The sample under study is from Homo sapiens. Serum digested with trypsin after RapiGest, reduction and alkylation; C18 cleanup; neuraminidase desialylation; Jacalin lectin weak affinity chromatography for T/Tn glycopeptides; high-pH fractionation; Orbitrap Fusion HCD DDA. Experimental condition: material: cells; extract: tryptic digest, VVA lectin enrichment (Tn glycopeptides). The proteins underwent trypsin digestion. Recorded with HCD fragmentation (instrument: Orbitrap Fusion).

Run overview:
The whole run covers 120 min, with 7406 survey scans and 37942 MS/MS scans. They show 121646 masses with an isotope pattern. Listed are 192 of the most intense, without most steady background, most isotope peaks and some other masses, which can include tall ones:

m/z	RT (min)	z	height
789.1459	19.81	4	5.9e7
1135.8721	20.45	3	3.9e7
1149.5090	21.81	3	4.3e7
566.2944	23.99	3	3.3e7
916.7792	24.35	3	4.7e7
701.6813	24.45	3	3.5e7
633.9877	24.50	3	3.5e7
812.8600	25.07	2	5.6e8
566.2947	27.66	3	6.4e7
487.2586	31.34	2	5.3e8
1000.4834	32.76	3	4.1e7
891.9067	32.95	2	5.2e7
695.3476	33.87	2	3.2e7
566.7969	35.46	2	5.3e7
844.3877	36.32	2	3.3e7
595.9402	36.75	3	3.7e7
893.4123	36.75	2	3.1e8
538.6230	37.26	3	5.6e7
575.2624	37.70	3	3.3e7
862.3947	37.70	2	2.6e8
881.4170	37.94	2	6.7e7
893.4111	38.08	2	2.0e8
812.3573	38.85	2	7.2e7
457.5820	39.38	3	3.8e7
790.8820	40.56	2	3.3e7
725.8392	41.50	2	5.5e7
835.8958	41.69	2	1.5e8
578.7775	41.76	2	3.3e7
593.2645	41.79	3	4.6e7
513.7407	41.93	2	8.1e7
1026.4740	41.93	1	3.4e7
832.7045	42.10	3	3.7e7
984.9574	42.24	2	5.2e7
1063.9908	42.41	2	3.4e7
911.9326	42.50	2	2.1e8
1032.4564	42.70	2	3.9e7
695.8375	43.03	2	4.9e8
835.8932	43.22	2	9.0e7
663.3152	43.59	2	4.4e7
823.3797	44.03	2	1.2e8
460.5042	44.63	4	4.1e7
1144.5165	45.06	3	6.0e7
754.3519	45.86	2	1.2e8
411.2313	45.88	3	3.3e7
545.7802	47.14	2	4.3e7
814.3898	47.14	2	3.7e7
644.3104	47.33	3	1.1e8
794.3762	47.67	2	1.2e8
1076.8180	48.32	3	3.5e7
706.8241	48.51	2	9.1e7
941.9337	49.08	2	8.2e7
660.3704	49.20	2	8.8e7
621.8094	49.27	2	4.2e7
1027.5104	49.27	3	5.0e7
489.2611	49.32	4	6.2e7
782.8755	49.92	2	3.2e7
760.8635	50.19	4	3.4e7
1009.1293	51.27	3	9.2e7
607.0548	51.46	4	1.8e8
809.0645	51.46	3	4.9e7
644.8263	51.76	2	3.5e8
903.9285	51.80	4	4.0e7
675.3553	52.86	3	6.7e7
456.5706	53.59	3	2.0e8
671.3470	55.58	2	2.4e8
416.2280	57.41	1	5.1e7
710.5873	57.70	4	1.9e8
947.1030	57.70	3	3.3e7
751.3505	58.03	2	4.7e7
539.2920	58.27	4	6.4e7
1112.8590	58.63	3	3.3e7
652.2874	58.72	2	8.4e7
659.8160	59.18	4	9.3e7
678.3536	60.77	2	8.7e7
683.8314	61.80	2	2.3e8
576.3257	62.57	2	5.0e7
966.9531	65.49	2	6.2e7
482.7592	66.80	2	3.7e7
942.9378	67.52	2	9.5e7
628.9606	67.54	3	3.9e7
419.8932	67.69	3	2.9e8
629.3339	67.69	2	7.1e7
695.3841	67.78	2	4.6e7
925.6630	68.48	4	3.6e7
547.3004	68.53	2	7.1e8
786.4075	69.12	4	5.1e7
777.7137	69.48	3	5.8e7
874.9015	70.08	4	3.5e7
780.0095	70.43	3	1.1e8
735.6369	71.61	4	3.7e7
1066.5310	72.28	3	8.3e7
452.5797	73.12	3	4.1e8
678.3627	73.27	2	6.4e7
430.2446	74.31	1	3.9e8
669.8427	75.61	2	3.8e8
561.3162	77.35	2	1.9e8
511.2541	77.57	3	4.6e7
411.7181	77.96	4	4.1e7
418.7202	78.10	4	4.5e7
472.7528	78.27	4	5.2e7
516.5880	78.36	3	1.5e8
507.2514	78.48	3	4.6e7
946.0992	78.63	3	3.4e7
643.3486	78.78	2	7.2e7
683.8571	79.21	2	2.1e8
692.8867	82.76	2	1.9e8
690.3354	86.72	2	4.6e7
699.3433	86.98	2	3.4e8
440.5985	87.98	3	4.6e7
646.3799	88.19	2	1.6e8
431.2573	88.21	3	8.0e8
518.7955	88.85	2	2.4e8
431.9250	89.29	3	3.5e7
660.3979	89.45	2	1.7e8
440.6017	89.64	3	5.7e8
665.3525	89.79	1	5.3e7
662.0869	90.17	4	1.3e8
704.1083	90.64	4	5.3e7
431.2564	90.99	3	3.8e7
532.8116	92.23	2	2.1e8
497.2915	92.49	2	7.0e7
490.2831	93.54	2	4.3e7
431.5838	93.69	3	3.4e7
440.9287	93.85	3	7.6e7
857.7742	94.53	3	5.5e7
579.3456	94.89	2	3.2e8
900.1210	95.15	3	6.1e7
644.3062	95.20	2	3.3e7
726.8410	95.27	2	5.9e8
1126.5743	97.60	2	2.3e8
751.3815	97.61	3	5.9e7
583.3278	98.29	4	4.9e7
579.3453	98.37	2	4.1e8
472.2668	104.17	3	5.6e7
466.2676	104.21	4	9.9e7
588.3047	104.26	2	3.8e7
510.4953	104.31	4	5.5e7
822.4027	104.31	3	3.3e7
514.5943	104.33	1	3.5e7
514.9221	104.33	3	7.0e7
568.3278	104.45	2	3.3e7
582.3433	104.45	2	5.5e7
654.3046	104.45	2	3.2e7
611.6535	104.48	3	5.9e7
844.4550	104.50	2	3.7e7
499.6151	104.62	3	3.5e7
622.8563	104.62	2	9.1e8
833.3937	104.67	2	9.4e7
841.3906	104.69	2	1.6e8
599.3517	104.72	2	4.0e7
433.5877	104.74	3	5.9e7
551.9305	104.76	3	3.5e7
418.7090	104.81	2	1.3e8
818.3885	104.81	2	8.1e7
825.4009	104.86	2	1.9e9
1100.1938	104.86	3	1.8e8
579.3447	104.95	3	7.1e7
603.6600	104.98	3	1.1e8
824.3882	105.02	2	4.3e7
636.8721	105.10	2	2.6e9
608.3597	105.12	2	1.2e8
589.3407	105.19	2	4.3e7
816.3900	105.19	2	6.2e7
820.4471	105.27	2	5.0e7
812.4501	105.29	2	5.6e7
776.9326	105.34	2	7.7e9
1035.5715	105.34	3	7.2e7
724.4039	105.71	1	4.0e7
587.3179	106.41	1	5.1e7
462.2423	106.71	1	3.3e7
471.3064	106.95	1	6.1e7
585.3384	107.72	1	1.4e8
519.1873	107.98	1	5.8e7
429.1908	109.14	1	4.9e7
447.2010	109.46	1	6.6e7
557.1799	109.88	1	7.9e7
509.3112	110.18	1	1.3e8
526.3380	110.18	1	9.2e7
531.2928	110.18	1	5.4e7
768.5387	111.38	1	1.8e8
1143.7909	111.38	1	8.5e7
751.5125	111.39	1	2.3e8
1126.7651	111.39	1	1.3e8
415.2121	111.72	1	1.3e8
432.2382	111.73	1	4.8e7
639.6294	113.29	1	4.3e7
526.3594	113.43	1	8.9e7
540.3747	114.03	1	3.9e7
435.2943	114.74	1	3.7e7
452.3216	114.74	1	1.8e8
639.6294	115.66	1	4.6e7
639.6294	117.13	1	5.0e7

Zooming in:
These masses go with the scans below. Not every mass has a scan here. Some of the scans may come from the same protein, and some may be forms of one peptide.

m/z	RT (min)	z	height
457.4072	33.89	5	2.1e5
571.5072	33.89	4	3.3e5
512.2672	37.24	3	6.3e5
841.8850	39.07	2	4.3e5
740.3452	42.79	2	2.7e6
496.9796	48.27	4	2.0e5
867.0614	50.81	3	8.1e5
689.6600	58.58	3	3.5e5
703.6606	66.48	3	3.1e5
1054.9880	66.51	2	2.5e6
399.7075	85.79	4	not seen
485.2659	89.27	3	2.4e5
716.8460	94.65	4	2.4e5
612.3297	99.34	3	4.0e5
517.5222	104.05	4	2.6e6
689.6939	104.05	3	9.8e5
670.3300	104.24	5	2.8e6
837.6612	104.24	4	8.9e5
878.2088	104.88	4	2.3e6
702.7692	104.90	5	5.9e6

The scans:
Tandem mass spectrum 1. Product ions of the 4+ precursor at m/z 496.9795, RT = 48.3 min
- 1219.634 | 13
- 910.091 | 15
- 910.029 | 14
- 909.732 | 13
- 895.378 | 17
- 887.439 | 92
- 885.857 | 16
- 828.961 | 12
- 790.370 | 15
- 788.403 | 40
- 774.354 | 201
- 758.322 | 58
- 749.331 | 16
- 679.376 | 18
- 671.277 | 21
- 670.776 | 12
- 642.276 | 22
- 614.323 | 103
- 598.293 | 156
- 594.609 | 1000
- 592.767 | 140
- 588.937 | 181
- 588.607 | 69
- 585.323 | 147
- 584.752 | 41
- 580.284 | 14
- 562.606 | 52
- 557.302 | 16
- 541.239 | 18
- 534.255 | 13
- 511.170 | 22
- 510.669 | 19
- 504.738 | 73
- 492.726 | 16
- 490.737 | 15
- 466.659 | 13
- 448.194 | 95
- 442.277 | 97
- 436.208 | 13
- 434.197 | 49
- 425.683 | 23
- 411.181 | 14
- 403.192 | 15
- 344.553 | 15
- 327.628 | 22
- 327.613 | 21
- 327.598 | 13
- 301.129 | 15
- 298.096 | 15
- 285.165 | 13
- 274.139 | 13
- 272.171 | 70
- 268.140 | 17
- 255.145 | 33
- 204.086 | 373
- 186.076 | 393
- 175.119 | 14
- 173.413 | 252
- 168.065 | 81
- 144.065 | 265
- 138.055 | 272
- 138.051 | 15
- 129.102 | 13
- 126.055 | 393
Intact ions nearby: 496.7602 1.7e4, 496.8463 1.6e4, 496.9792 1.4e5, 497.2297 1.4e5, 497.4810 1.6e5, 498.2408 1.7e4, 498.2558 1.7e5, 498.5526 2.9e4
Peptide call: QRPT(O-HexNAc1)DC(cam)HLC(cam)GDAVPR
Confidence in the match: strong
Fragment ions:
m/z 594.609: Y0³⁺
m/z 186.076: oxonium HexNAc-H2O
m/z 204.086: oxonium HexNAc
m/z 138.055: oxonium HexNAc fragment
m/z 144.065: oxonium HexNAc fragment
m/z 774.354: y7
m/z 598.293: b5
m/z 592.767: y10²⁺
m/z 614.323: y6
m/z 442.277: y4
m/z 448.194: b7²⁺
m/z 887.439: y8
m/z 168.065: oxonium HexNAc-2H2O
m/z 504.738: b8²⁺
m/z 272.171: y2
m/z 758.322: b6
m/z 584.752: b9²⁺
m/z 255.145: y2-NH3
m/z 268.140: b2-NH3
m/z 895.378: b7
m/z 749.331: y13²⁺
m/z 557.302: y5
m/z 298.096: int. C(cam)H
m/z 411.181: int. C(cam)HL
m/z 580.284: b5-H2O
m/z 175.119: y1
m/z 285.165: b2
m/z 670.776: b11²⁺

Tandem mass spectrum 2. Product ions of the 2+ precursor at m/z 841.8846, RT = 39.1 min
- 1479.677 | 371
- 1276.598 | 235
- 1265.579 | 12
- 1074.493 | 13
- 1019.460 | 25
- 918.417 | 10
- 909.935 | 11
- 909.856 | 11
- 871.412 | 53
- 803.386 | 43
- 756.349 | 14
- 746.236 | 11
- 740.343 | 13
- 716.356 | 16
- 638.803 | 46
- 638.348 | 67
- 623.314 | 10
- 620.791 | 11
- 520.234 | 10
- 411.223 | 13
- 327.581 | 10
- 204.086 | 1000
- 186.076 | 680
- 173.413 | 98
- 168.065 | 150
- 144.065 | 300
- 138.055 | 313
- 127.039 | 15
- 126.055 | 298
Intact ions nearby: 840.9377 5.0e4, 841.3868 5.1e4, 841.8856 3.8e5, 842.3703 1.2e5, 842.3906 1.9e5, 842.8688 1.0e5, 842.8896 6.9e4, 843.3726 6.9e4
Peptide call: GVTTDSPVSEER plus O-linked sugar of composition HexNAc2 (+406.159 Da), site not determined
Confidence in the match: strong
Fragment ions:
m/z 204.086: oxonium HexNAc
m/z 186.076: oxonium HexNAc-H2O
m/z 1479.677: Y1
m/z 138.055: oxonium HexNAc fragment
m/z 144.065: oxonium HexNAc fragment
m/z 1276.598: Y0
m/z 168.065: oxonium HexNAc-2H2O
m/z 638.803: Y0²⁺
m/z 803.386: y7
m/z 1019.460: y9
m/z 716.356: y6
m/z 740.343: Y1²⁺
m/z 520.234: y4
m/z 918.417: y8

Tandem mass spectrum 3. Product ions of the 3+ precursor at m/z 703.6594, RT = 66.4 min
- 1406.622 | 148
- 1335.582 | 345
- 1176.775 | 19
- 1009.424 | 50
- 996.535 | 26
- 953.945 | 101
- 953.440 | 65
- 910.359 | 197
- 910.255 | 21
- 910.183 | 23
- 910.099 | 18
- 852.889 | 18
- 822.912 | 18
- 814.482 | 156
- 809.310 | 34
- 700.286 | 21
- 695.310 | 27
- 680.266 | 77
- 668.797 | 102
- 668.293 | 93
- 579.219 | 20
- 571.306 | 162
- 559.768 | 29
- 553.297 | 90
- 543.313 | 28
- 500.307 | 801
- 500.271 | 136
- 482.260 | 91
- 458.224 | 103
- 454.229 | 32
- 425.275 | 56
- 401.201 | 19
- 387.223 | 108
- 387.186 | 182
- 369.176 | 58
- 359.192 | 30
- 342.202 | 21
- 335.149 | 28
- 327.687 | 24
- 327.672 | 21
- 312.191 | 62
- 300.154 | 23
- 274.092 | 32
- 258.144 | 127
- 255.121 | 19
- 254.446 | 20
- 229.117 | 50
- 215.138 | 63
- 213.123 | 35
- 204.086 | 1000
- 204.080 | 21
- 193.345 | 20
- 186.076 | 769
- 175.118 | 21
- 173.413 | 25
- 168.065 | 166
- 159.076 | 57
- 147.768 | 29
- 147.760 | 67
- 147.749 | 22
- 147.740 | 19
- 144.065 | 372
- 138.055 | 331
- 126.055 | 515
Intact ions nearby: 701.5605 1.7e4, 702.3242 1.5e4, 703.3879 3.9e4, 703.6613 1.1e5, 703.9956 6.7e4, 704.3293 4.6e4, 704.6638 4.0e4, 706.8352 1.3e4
Peptide call: SAVEIAPTQVTETDEC(cam)R plus O-linked sugar of composition HexNAc1 (+203.079 Da), site not determined
Confidence in the match: strong
Fragment ions:
m/z 204.086: oxonium HexNAc
m/z 186.076: oxonium HexNAc-H2O
m/z 144.065: oxonium HexNAc fragment
m/z 1335.582: y11
m/z 138.055: oxonium HexNAc fragment
m/z 910.359: y7
m/z 387.186: b4
m/z 168.065: oxonium HexNAc-2H2O
m/z 571.306: b6
m/z 1406.622: y12
m/z 500.271: b5
m/z 258.144: b3
m/z 458.224: int. QVTE
m/z 668.797: y11²⁺ M+1
m/z 953.945: Y0²⁺ M+1
m/z 668.293: y11²⁺
m/z 482.260: b5-H2O
m/z 553.297: b6-H2O
m/z 680.266: y5
m/z 953.440: Y0²⁺
m/z 369.176: b4-H2O
m/z 159.076: b2
m/z 229.117: int. VE
m/z 1009.424: y8
m/z 809.310: y6
m/z 359.192: a4
m/z 335.149: y2
m/z 543.313: a6
m/z 996.535: b10
m/z 300.154: int. AVE
m/z 175.118: y1
m/z 342.202: int. VEI
m/z 579.219: y4

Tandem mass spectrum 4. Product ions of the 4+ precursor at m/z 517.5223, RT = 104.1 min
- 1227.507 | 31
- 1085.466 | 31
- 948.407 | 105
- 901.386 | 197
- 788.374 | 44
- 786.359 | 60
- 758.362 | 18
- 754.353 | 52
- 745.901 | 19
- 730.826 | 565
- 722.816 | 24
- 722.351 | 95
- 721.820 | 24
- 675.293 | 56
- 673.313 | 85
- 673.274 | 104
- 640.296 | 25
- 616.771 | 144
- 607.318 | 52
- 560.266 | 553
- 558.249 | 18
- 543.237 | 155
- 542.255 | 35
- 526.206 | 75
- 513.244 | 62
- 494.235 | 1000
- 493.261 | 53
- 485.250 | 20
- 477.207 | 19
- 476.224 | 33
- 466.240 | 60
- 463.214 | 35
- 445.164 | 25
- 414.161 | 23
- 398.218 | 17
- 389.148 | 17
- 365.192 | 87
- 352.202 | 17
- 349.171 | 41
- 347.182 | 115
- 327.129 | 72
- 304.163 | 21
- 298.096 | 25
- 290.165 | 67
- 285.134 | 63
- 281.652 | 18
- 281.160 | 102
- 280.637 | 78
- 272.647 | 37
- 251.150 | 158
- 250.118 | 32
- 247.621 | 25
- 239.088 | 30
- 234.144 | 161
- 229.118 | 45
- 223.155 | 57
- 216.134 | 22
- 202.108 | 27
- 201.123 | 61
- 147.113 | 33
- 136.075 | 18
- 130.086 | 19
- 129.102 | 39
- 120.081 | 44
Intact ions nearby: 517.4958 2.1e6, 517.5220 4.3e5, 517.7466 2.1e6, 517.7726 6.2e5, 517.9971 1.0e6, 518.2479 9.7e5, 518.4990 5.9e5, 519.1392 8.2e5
Peptide call: NYWLLIGHHETPLSASTK
Confidence in the match: strong
Fragment ions:
m/z 493.261: y5
m/z 129.102: y1-H2O
m/z 147.113: y1
m/z 250.118: a2
m/z 130.086: y1-NH3
m/z 745.901: y14²⁺
m/z 136.075: imm Y
m/z 352.202: y7²⁺
Further peaks fit a co-eluting peptide: HLNEIDLFHC(cam)IDPNDSK, charge 4, m/z 517.50; its peaks: y2 234.144, b2 251.150, y3 349.171, b3 365.192, y4 463.214, b4 494.235, y5 560.266, b5 607.318, y6 675.293, b6 722.351, y7 788.374, y8 948.407, y9 1085.466

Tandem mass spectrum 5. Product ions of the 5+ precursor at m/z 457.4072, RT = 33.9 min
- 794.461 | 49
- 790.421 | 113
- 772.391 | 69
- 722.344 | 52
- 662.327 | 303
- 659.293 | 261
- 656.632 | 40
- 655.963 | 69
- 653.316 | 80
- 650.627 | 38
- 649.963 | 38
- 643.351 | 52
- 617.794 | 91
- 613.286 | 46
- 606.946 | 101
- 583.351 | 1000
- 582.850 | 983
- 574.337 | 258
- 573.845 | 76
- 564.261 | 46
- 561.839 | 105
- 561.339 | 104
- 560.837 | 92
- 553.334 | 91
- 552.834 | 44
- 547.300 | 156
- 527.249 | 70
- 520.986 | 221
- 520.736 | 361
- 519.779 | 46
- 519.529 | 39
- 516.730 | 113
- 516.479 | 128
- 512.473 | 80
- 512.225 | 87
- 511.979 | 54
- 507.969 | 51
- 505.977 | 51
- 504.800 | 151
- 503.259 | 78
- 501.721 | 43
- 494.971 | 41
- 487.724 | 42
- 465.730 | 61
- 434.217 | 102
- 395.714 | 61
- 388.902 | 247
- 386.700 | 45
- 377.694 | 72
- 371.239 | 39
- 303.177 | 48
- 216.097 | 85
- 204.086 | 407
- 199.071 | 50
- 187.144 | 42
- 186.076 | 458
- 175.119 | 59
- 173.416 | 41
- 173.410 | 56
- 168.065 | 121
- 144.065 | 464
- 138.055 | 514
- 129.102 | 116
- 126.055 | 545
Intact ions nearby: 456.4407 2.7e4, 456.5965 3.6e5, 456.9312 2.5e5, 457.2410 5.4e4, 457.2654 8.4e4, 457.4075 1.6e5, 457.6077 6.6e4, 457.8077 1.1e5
Peptide call: NEQEHHAGGDS(O-HexNAc1)QKDIMQR
Confidence in the match: strong
Fragment ions:
m/z 138.055: oxonium HexNAc fragment
m/z 144.065: oxonium HexNAc fragment
m/z 186.076: oxonium HexNAc-H2O
m/z 204.086: oxonium HexNAc
m/z 520.736: Y0⁴⁺
m/z 662.327: y5
m/z 520.986: Y0⁴⁺ M+1
m/z 547.300: y4
m/z 168.065: oxonium HexNAc-2H2O
m/z 790.421: y6
m/z 434.217: y3
m/z 617.794: y11²⁺
m/z 216.097: a2
m/z 653.316: y12²⁺
m/z 503.259: y8²⁺
m/z 527.249: y14³⁺
m/z 655.963: y17³⁺
m/z 395.714: y6²⁺
m/z 175.119: y1
m/z 303.177: y2

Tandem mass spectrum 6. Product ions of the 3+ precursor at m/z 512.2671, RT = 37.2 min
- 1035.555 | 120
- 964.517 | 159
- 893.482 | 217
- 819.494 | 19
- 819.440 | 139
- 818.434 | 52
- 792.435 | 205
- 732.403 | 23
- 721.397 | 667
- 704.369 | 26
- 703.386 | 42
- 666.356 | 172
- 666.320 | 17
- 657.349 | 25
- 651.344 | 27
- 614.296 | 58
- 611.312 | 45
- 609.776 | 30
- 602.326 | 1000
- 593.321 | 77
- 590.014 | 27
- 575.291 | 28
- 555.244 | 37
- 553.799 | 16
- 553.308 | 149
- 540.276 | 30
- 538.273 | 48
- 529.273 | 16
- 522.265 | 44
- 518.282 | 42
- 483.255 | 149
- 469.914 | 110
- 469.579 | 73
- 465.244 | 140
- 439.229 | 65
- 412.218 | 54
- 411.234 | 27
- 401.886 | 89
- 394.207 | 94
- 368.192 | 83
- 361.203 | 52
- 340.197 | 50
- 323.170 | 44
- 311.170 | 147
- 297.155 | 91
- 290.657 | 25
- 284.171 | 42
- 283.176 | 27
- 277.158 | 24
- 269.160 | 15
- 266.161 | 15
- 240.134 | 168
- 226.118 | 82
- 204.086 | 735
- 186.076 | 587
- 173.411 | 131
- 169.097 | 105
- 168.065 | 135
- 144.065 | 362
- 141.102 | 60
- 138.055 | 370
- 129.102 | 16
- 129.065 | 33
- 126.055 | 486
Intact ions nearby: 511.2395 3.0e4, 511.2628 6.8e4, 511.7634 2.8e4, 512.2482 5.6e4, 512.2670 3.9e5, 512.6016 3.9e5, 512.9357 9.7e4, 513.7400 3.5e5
Peptide call: GAPAAATAPAPTAHK plus O-linked sugar of composition HexNAc1 (+203.079 Da), site not determined
Confidence in the match: strong
Fragment ions:
m/z 602.326: y13²⁺
m/z 204.086: oxonium HexNAc
m/z 721.397: y7
m/z 186.076: oxonium HexNAc-H2O
m/z 138.055: oxonium HexNAc fragment
m/z 144.065: oxonium HexNAc fragment
m/z 893.482: y9
m/z 792.435: y8
m/z 666.356: Y0²⁺
m/z 240.134: int. APA
m/z 964.517: y10
m/z 553.308: y5
m/z 483.255: int. PAAATA
m/z 311.170: int. APAA
m/z 168.065: oxonium HexNAc-2H2O
m/z 1035.555: y11
m/z 169.097: int. AP
m/z 297.155: b4
m/z 401.886: y13³⁺
m/z 368.192: b5
m/z 226.118: b3
m/z 593.321: y13-H2O²⁺
m/z 439.229: b6
m/z 141.102: int. AP-CO
m/z 412.218: int. PAAAT
m/z 361.203: y7²⁺
m/z 340.197: a5
m/z 611.312: b8
m/z 522.265: b7-H2O
m/z 284.171: y2
m/z 703.386: y7-H2O
m/z 518.282: y11²⁺
m/z 129.065: b2
m/z 540.276: b7
m/z 575.291: int. PAPTAH
m/z 411.234: a6
m/z 704.369: y7-NH3
m/z 277.158: y5²⁺
m/z 129.102: y1-H2O
m/z 553.799: y12²⁺
m/z 266.161: y2-H2O
m/z 269.160: a4

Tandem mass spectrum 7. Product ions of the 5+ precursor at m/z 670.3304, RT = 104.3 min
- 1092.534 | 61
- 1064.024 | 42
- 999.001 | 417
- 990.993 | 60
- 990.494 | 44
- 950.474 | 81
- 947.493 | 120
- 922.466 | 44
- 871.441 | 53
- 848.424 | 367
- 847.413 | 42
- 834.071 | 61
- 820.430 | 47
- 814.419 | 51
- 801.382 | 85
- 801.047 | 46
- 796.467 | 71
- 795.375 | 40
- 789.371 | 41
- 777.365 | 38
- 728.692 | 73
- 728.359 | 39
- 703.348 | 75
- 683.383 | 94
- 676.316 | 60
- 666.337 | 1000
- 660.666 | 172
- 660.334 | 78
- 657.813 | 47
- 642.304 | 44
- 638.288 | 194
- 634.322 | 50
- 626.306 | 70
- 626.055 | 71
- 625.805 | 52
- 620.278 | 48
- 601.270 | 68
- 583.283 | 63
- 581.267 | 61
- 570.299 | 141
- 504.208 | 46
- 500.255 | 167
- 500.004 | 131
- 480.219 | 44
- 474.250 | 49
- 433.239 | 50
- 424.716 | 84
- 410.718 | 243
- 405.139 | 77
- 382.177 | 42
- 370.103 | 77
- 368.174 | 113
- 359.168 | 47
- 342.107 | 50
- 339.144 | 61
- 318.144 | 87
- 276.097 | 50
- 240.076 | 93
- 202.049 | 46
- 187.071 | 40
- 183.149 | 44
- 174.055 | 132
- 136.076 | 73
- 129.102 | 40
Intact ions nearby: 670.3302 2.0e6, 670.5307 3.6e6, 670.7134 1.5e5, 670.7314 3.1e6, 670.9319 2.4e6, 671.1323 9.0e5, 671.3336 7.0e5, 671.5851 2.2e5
Peptide call: VDHQTGPIVW(diox)GEPGTNGQHAFYQLIHQGTK
Confidence in the match: strong
Fragment ions:
m/z 666.337: y18³⁺
m/z 999.001: y18²⁺
m/z 848.424: b8
m/z 638.288: b6
m/z 570.299: y5
m/z 947.493: b9
m/z 368.174: b7²⁺
m/z 683.383: y6
m/z 318.144: int. VW(diox)
m/z 801.382: y21³⁺ M+1
m/z 424.716: b8²⁺
m/z 950.474: y17²⁺
m/z 405.139: int. W(diox)GE
m/z 136.076: imm Y
m/z 728.692: y20³⁺ M+1
m/z 796.467: y7
m/z 583.283: b10²⁺
m/z 581.267: b5
m/z 834.071: y22³⁺
m/z 990.993: y18-NH3²⁺ M+1
m/z 676.316: b12²⁺
m/z 871.441: y15²⁺
m/z 814.419: y14²⁺
m/z 433.239: y4
m/z 276.097: int. W(diox)G
m/z 474.250: b9²⁺
m/z 620.278: b6-H2O
m/z 359.168: b7-H2O²⁺
m/z 820.430: a8
m/z 801.047: y21³⁺
m/z 504.208: int. VW(diox)GE
m/z 480.219: b4
m/z 990.494: y18-NH3²⁺
m/z 382.177: int. AFY
m/z 187.071: int. GE
m/z 129.102: y1-H2O
m/z 728.359: y20³⁺

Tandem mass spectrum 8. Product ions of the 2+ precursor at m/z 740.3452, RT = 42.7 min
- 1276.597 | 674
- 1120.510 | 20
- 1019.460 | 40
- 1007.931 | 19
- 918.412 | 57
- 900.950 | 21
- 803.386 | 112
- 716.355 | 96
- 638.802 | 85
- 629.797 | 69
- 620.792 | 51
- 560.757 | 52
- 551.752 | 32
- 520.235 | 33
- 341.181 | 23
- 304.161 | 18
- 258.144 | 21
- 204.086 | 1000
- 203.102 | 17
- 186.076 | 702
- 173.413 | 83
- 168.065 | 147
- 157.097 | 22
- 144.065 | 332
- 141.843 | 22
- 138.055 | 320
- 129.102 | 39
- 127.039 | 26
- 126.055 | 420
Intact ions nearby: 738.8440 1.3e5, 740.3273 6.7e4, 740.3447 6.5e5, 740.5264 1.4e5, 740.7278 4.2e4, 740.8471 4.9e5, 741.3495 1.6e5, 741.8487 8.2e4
Peptide call: GVTTDSPVSEER, carrying O-linked sugar of composition HexNAc1 (+203.079 Da) at an undetermined site
Confidence in the match: strong
Fragment ions:
m/z 204.086: oxonium HexNAc
m/z 186.076: oxonium HexNAc-H2O
m/z 1276.597: Y0
m/z 144.065: oxonium HexNAc fragment
m/z 138.055: oxonium HexNAc fragment
m/z 168.065: oxonium HexNAc-2H2O
m/z 803.386: y7
m/z 716.355: y6
m/z 638.802: Y0²⁺
m/z 918.412: y8
m/z 560.757: y10²⁺
m/z 1019.460: y9
m/z 129.102: a2
m/z 520.235: y4
m/z 551.752: y10-H2O²⁺
m/z 341.181: b4-H2O
m/z 157.097: b2
m/z 258.144: b3
m/z 1120.510: y10
m/z 304.161: y2
m/z 203.102: int. TT

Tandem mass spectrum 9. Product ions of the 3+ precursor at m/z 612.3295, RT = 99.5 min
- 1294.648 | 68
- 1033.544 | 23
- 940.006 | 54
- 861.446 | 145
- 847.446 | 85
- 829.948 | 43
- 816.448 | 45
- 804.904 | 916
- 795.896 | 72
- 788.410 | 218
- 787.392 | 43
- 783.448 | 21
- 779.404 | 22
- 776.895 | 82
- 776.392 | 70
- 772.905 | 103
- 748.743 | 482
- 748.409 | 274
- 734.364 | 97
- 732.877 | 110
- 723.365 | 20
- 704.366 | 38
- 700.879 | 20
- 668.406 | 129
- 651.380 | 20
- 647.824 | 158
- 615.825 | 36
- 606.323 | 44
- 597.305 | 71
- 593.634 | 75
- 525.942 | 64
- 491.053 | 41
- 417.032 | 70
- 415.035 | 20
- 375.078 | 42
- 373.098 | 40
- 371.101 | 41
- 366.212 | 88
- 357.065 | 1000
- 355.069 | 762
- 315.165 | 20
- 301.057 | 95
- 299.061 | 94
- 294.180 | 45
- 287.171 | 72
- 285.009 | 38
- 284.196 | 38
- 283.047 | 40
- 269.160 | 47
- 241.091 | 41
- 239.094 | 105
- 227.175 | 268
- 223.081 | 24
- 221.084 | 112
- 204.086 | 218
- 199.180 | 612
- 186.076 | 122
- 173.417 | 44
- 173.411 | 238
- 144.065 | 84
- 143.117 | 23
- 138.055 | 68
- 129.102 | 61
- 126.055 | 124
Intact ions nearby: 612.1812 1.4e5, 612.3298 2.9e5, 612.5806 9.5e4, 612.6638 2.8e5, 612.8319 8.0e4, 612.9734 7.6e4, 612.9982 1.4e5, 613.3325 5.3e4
Peptide call: ILGSGISSSSVLHGM(ox)VFK
Confidence in the match: very strong
Fragment ions:
m/z 804.904: y16²⁺
m/z 199.180: a2
m/z 227.175: b2
m/z 647.824: y12²⁺
m/z 861.446: y17²⁺
m/z 732.877: y14²⁺
m/z 772.905: y16-CH4SO²⁺
m/z 734.364: y6
m/z 847.446: y7
m/z 776.895: y15²⁺ M+1
m/z 795.896: y16-H2O²⁺
m/z 597.305: y5
m/z 776.392: y15²⁺
m/z 1294.648: y12
m/z 129.102: y1-H2O
m/z 294.180: y2
m/z 606.323: precursor-H2O³⁺
m/z 284.196: b3
m/z 704.366: y13²⁺
m/z 615.825: y12-CH4SO²⁺
m/z 1033.544: y9
m/z 783.448: y7-CH4SO
m/z 315.165: int. LGSG
m/z 700.879: y14-CH4SO²⁺

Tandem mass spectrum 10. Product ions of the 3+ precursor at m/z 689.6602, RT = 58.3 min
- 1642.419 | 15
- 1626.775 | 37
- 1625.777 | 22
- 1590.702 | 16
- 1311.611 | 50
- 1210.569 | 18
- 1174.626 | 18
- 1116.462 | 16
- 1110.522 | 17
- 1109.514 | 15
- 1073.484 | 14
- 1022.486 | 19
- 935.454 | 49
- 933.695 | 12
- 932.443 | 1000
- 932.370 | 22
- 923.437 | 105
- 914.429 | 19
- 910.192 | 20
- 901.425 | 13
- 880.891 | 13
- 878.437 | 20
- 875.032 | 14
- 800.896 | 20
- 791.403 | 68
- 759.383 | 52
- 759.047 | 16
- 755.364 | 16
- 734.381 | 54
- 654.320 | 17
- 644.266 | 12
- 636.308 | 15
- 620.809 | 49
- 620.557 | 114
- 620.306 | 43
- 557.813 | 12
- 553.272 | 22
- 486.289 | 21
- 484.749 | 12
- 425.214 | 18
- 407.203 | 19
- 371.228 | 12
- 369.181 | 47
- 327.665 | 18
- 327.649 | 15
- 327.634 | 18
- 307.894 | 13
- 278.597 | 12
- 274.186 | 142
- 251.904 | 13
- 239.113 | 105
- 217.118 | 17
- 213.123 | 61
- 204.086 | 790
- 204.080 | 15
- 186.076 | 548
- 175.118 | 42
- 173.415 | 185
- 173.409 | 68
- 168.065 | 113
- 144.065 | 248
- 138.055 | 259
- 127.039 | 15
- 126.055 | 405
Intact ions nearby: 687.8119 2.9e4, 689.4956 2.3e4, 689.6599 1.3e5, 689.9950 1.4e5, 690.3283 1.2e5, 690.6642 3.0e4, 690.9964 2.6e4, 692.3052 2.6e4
Peptide call: HTSVQTTSSGSGPFTDVR + O-linked sugar of composition HexNAc1 (+203.079 Da) (site open)
Confidence in the match: strong
Fragment ions:
m/z 932.443: Y0²⁺
m/z 204.086: oxonium HexNAc
m/z 186.076: oxonium HexNAc-H2O
m/z 138.055: oxonium HexNAc fragment
m/z 144.065: oxonium HexNAc fragment
m/z 274.186: y2
m/z 168.065: oxonium HexNAc-2H2O
m/z 239.113: b2
m/z 791.403: y7
m/z 734.381: y6
m/z 1311.611: y13
m/z 935.454: y9
m/z 369.181: b7-H2O²⁺
m/z 620.306: y5-NH3
m/z 175.118: y1
m/z 1626.775: y16 M+1
m/z 553.272: b5
m/z 1625.777: y16
m/z 878.437: y8
m/z 407.203: b4-H2O
m/z 1022.486: y10
m/z 1210.569: y12
m/z 425.214: b4
m/z 327.665: b6²⁺
m/z 1110.522: y11 M+1
m/z 654.320: b6
m/z 1590.702: b16
m/z 755.364: b7
m/z 1109.514: y11
m/z 636.308: b6-H2O
m/z 1073.484: b11

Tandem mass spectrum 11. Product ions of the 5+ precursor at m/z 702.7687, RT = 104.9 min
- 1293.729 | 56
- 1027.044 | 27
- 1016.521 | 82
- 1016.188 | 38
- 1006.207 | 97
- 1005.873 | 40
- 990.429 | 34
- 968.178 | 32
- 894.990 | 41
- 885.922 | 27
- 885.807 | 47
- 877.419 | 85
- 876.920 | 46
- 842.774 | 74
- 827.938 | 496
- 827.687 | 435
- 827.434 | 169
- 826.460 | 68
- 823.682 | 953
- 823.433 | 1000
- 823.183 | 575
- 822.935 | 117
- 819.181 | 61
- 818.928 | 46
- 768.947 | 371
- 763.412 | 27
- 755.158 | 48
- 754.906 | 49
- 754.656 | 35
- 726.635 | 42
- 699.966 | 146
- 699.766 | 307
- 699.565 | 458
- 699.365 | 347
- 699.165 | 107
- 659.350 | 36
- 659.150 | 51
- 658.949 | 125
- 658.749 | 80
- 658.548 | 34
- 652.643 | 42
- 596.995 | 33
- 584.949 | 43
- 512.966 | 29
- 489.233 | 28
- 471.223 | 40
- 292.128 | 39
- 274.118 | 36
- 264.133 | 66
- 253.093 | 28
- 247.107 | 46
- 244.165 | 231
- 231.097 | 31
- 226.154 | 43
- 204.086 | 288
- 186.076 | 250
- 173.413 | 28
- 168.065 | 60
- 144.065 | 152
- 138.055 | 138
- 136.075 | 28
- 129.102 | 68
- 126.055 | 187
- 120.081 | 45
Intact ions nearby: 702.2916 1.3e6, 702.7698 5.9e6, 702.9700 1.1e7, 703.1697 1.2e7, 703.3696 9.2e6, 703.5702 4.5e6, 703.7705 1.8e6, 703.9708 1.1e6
Peptide call: unknown

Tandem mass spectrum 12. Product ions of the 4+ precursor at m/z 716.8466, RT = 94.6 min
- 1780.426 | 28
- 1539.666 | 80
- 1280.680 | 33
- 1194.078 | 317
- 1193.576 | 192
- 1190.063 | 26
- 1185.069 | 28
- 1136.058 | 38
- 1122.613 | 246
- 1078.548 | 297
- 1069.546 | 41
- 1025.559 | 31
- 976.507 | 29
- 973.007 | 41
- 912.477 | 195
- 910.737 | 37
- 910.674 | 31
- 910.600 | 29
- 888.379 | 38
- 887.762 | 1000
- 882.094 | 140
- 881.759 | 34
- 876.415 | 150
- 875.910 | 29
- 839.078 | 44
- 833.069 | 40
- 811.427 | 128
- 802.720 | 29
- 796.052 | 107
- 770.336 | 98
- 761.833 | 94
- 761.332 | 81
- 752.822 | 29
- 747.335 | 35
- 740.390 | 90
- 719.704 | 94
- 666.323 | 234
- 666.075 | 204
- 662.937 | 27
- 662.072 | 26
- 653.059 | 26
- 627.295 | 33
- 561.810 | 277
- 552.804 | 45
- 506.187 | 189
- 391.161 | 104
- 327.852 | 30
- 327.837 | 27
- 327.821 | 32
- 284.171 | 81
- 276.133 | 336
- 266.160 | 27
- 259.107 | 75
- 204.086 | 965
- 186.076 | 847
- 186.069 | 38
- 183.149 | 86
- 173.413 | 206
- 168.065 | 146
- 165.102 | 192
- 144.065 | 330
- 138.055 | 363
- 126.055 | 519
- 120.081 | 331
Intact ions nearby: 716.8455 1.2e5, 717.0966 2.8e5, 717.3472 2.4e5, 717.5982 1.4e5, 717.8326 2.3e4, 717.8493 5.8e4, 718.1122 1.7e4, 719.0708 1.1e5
Peptide call: FQDDPDGLHQLDGTPLTAEDIVHK with O-linked sugar of composition HexNAc1 (+203.079 Da); the site is not settled
Confidence in the match: strong
Fragment ions:
m/z 887.762: Y0³⁺
m/z 204.086: oxonium HexNAc
m/z 186.076: oxonium HexNAc-H2O
m/z 138.055: oxonium HexNAc fragment
m/z 276.133: b2
m/z 120.081: imm F
m/z 144.065: oxonium HexNAc fragment
m/z 1194.078: y22²⁺ M+1
m/z 1078.548: y20²⁺
m/z 561.810: y10²⁺
m/z 1122.613: y10
m/z 666.323: Y0⁴⁺ M+1
m/z 666.075: Y0⁴⁺
m/z 912.477: y8
m/z 1193.576: y22²⁺
m/z 506.187: b4
m/z 168.065: oxonium HexNAc-2H2O
m/z 811.427: y7
m/z 796.052: y22³⁺
m/z 391.161: b3
m/z 770.336: b14²⁺
m/z 761.833: b14-H2O²⁺ M+1
m/z 740.390: y6
m/z 284.171: y2
m/z 761.332: b14-H2O²⁺
m/z 1539.666: b14
m/z 259.107: b2-NH3
m/z 552.804: y10-H2O²⁺
m/z 1069.546: y20-H2O²⁺
m/z 1136.058: y21²⁺
m/z 888.379: b8
m/z 1280.680: y12
m/z 627.295: int. PLTAED
m/z 1025.559: y9
m/z 1185.069: y22-NH3²⁺
m/z 266.160: y2-H2O

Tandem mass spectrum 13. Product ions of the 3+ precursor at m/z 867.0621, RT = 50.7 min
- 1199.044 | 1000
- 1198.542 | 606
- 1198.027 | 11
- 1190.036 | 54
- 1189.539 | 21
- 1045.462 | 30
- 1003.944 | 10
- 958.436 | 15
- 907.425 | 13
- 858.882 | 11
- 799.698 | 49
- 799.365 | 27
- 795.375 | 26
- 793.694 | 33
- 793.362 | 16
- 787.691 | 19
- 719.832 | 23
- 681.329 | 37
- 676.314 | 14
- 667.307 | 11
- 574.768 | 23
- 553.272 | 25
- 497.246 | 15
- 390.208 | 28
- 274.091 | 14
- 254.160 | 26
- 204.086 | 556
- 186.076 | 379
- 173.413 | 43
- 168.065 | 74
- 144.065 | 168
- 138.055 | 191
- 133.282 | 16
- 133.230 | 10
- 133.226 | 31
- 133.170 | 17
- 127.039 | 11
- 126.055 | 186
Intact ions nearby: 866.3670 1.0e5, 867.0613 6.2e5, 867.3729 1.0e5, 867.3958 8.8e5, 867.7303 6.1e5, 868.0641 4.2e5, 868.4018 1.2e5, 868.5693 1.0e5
Peptide call: RPGGEPSPEGTTGQSYNQYSQR with O-linked sugar of composition HexNAc1 (+203.079 Da); the site is not settled
Confidence in the match: strong
Fragment ions:
m/z 1199.044: Y0²⁺ M+1
m/z 1198.542: Y0²⁺
m/z 204.086: oxonium HexNAc
m/z 186.076: oxonium HexNAc-H2O
m/z 138.055: oxonium HexNAc fragment
m/z 144.065: oxonium HexNAc fragment
m/z 168.065: oxonium HexNAc-2H2O
m/z 799.698: Y0³⁺ M+1
m/z 681.329: b7
m/z 1045.462: y8
m/z 390.208: y3
m/z 799.365: Y0³⁺
m/z 254.160: b2
m/z 795.375: y6
m/z 553.272: y4
m/z 719.832: b15²⁺
m/z 574.768: b12-H2O²⁺
m/z 497.246: b5
m/z 958.436: y7
m/z 676.314: b14²⁺
m/z 907.425: b9
m/z 667.307: b14-H2O²⁺
m/z 1003.944: b19²⁺

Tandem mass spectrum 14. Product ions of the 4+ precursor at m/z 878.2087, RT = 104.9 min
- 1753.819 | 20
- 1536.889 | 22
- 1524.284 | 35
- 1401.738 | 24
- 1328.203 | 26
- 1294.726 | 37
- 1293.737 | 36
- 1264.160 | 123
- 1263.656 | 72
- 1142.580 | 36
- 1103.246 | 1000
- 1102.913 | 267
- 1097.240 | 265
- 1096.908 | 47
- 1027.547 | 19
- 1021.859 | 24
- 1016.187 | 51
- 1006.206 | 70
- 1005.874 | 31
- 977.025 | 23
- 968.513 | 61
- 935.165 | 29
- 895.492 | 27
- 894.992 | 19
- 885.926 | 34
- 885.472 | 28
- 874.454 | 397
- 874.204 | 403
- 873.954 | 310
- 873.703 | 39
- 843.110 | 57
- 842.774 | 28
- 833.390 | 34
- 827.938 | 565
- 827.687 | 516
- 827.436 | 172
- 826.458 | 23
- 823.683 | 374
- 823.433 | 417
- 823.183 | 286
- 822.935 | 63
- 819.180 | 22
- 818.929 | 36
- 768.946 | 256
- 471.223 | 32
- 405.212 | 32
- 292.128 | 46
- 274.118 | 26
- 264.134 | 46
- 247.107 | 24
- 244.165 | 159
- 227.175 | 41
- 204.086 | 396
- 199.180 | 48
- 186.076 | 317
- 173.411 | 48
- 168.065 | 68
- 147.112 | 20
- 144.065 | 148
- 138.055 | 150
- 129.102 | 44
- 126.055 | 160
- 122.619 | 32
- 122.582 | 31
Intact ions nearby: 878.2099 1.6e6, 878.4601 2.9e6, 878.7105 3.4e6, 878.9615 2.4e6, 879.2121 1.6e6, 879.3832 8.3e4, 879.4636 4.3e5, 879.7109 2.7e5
Peptide call: none found

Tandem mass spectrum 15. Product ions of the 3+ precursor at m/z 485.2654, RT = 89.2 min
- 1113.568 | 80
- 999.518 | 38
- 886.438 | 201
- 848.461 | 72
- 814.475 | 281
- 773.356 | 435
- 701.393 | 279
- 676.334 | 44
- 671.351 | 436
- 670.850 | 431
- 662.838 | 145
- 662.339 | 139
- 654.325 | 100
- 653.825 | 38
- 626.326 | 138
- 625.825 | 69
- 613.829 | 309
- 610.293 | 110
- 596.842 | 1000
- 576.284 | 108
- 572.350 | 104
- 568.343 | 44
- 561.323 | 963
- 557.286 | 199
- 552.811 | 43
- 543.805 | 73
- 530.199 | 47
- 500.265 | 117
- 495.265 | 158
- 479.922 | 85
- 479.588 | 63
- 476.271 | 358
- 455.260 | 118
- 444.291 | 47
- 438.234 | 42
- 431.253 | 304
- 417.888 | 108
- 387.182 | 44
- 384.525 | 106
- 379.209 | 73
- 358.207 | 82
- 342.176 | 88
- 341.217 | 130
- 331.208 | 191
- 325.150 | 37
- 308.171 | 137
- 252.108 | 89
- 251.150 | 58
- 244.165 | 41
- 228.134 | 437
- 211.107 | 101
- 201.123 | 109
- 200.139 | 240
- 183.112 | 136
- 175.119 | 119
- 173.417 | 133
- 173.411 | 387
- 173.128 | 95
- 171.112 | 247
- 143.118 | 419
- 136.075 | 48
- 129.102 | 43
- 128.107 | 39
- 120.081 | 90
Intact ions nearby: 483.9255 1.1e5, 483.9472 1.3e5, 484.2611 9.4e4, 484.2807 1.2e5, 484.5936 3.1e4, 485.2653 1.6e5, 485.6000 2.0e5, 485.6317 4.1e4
Peptide call: INLNLIYDHNPK
Confidence in the match: very strong
Fragment ions:
m/z 228.134: b2
m/z 671.351: y11²⁺ M+1
m/z 773.356: y6
m/z 670.850: y11²⁺
m/z 613.829: y10²⁺
m/z 200.139: a2
m/z 886.438: y7
m/z 557.286: y9²⁺
m/z 495.265: y4
m/z 662.838: y11-NH3²⁺ M+1
m/z 662.339: y11-NH3²⁺
m/z 341.217: b3
m/z 455.260: b4
m/z 500.265: y8²⁺
m/z 610.293: y5
m/z 211.107: b2-NH3
m/z 342.176: int. NLN
m/z 479.922: precursor-NH3³⁺ M+1
m/z 358.207: y3
m/z 1113.568: y9
m/z 479.588: precursor-NH3³⁺
m/z 136.075: imm Y
m/z 530.199: int. YDHN
m/z 387.182: y6²⁺
m/z 568.343: b5
m/z 129.102: y1-H2O
m/z 438.234: b4-NH3
m/z 244.165: y2
m/z 999.518: y8

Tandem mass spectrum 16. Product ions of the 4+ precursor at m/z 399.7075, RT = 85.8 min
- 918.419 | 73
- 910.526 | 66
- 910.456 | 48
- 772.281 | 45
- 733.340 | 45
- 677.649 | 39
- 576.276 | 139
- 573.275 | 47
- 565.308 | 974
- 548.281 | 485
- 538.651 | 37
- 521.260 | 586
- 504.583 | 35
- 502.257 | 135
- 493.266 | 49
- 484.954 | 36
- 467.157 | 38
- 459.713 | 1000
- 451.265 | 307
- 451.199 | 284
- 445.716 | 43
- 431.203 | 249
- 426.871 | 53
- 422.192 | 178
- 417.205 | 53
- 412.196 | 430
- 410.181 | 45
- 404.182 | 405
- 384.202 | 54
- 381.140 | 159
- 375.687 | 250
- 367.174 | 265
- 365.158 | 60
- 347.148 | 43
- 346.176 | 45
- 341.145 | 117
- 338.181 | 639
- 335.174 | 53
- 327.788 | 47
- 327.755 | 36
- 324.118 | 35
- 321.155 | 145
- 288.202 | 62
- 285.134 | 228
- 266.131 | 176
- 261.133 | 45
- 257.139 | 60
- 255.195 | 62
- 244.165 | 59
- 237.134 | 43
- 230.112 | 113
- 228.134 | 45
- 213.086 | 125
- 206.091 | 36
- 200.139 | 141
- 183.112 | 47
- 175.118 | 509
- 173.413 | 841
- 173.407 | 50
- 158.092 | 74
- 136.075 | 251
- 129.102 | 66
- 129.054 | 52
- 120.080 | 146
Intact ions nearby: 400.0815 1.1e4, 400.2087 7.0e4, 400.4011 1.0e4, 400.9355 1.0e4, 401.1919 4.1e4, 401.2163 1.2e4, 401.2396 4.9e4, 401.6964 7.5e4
Peptide call: HFHVPDQGINIYR
Confidence in the match: very strong
Fragment ions:
m/z 459.713: b8²⁺
m/z 565.308: y4
m/z 338.181: y2
m/z 521.260: b4
m/z 175.118: y1
m/z 548.281: y4-NH3
m/z 404.182: b3-H2O
m/z 451.265: y3
m/z 451.199: b8-NH3²⁺
m/z 367.174: b6²⁺
m/z 136.075: imm Y
m/z 431.203: b7²⁺
m/z 285.134: b2
m/z 422.192: b3
m/z 120.080: imm F
m/z 321.155: y2-NH3
m/z 200.139: int. IN-CO
m/z 213.086: int. PD
m/z 341.145: int. PDQ
m/z 158.092: y1-NH3
m/z 918.419: b8
m/z 257.139: a2
m/z 384.202: int. FHV
m/z 493.266: a4
m/z 573.275: b10²⁺
m/z 733.340: b6
m/z 228.134: int. IN
m/z 261.133: b4²⁺
m/z 237.134: int. HV

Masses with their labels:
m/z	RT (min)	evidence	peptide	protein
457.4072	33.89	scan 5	NEQEHHAGGDS(O-HexNAc1)QKDIMQR	GALNT7
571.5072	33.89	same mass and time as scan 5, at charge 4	NEQEHHAGGDS(O-HexNAc1)QKDIMQR	GALNT7
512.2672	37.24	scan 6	GAPAAATAPAPTAHK + O-linked sugar of composition HexNAc1 (+203.079 Da) (site open)	H1-10
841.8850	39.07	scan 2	GVTTDSPVSEER with O-linked sugar of composition HexNAc2 (+406.159 Da) (unlocalised)	LTBP3
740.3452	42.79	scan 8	GVTTDSPVSEER with O-linked sugar of composition HexNAc1 (+203.079 Da); the site is not settled	LTBP3
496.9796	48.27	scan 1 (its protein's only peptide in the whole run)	QRPT(O-HexNAc1)DC(cam)HLC(cam)GDAVPR	PGF (rests on one peptide)
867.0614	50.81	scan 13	RPGGEPSPEGTTGQSYNQYSQR plus O-linked sugar of composition HexNAc1 (+203.079 Da), site not determined	FN1
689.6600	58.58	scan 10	HTSVQTTSSGSGPFTDVR + O-linked sugar of composition HexNAc1 (+203.079 Da) (site open)	FN1
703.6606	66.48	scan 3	SAVEIAPTQVTETDEC(cam)R + O-linked sugar of composition HexNAc1 (+203.079 Da) (site open)	LTBP3
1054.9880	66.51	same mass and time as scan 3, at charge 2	SAVEIAPTQVTETDEC(cam)R, carrying O-linked sugar of composition HexNAc1 (+203.079 Da) at an undetermined site	LTBP3
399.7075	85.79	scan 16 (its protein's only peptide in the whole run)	HFHVPDQGINIYR	ABLIM1 (rests on one peptide)
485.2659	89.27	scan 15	INLNLIYDHNPK	ELP1
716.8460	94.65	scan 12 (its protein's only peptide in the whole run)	FQDDPDGLHQLDGTPLTAEDIVHK + O-linked sugar of composition HexNAc1 (+203.079 Da) (site open)	SCG3 (rests on one peptide)
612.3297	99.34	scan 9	ILGSGISSSSVLHGM(ox)VFK	CCT8
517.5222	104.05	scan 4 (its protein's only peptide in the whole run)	NYWLLIGHHETPLSASTK	ERN1 (rests on one peptide)
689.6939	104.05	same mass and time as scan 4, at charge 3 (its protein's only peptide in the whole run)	NYWLLIGHHETPLSASTK	ERN1 (rests on one peptide)
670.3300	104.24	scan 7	VDHQTGPIVW(diox)GEPGTNGQHAFYQLIHQGTK	GPI
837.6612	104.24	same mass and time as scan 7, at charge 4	VDHQTGPIVW(diox)GEPGTNGQHAFYQLIHQGTK	GPI
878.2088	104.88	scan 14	not assigned	-
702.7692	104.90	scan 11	not assigned	-

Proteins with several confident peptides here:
- Scans 2, 3 and 8: 2 peptides of Latent-transforming growth factor beta-binding protein 3 (LTBP3, Q9NS15). These scans cover residues 511-522 and 563-579 of its 1303 residues.
- Scans 10 and 13: 2 peptides of Fibronectin (FN1, P02751). These scans cover residues 273-290 and 2426-2447 of its 2477 residues.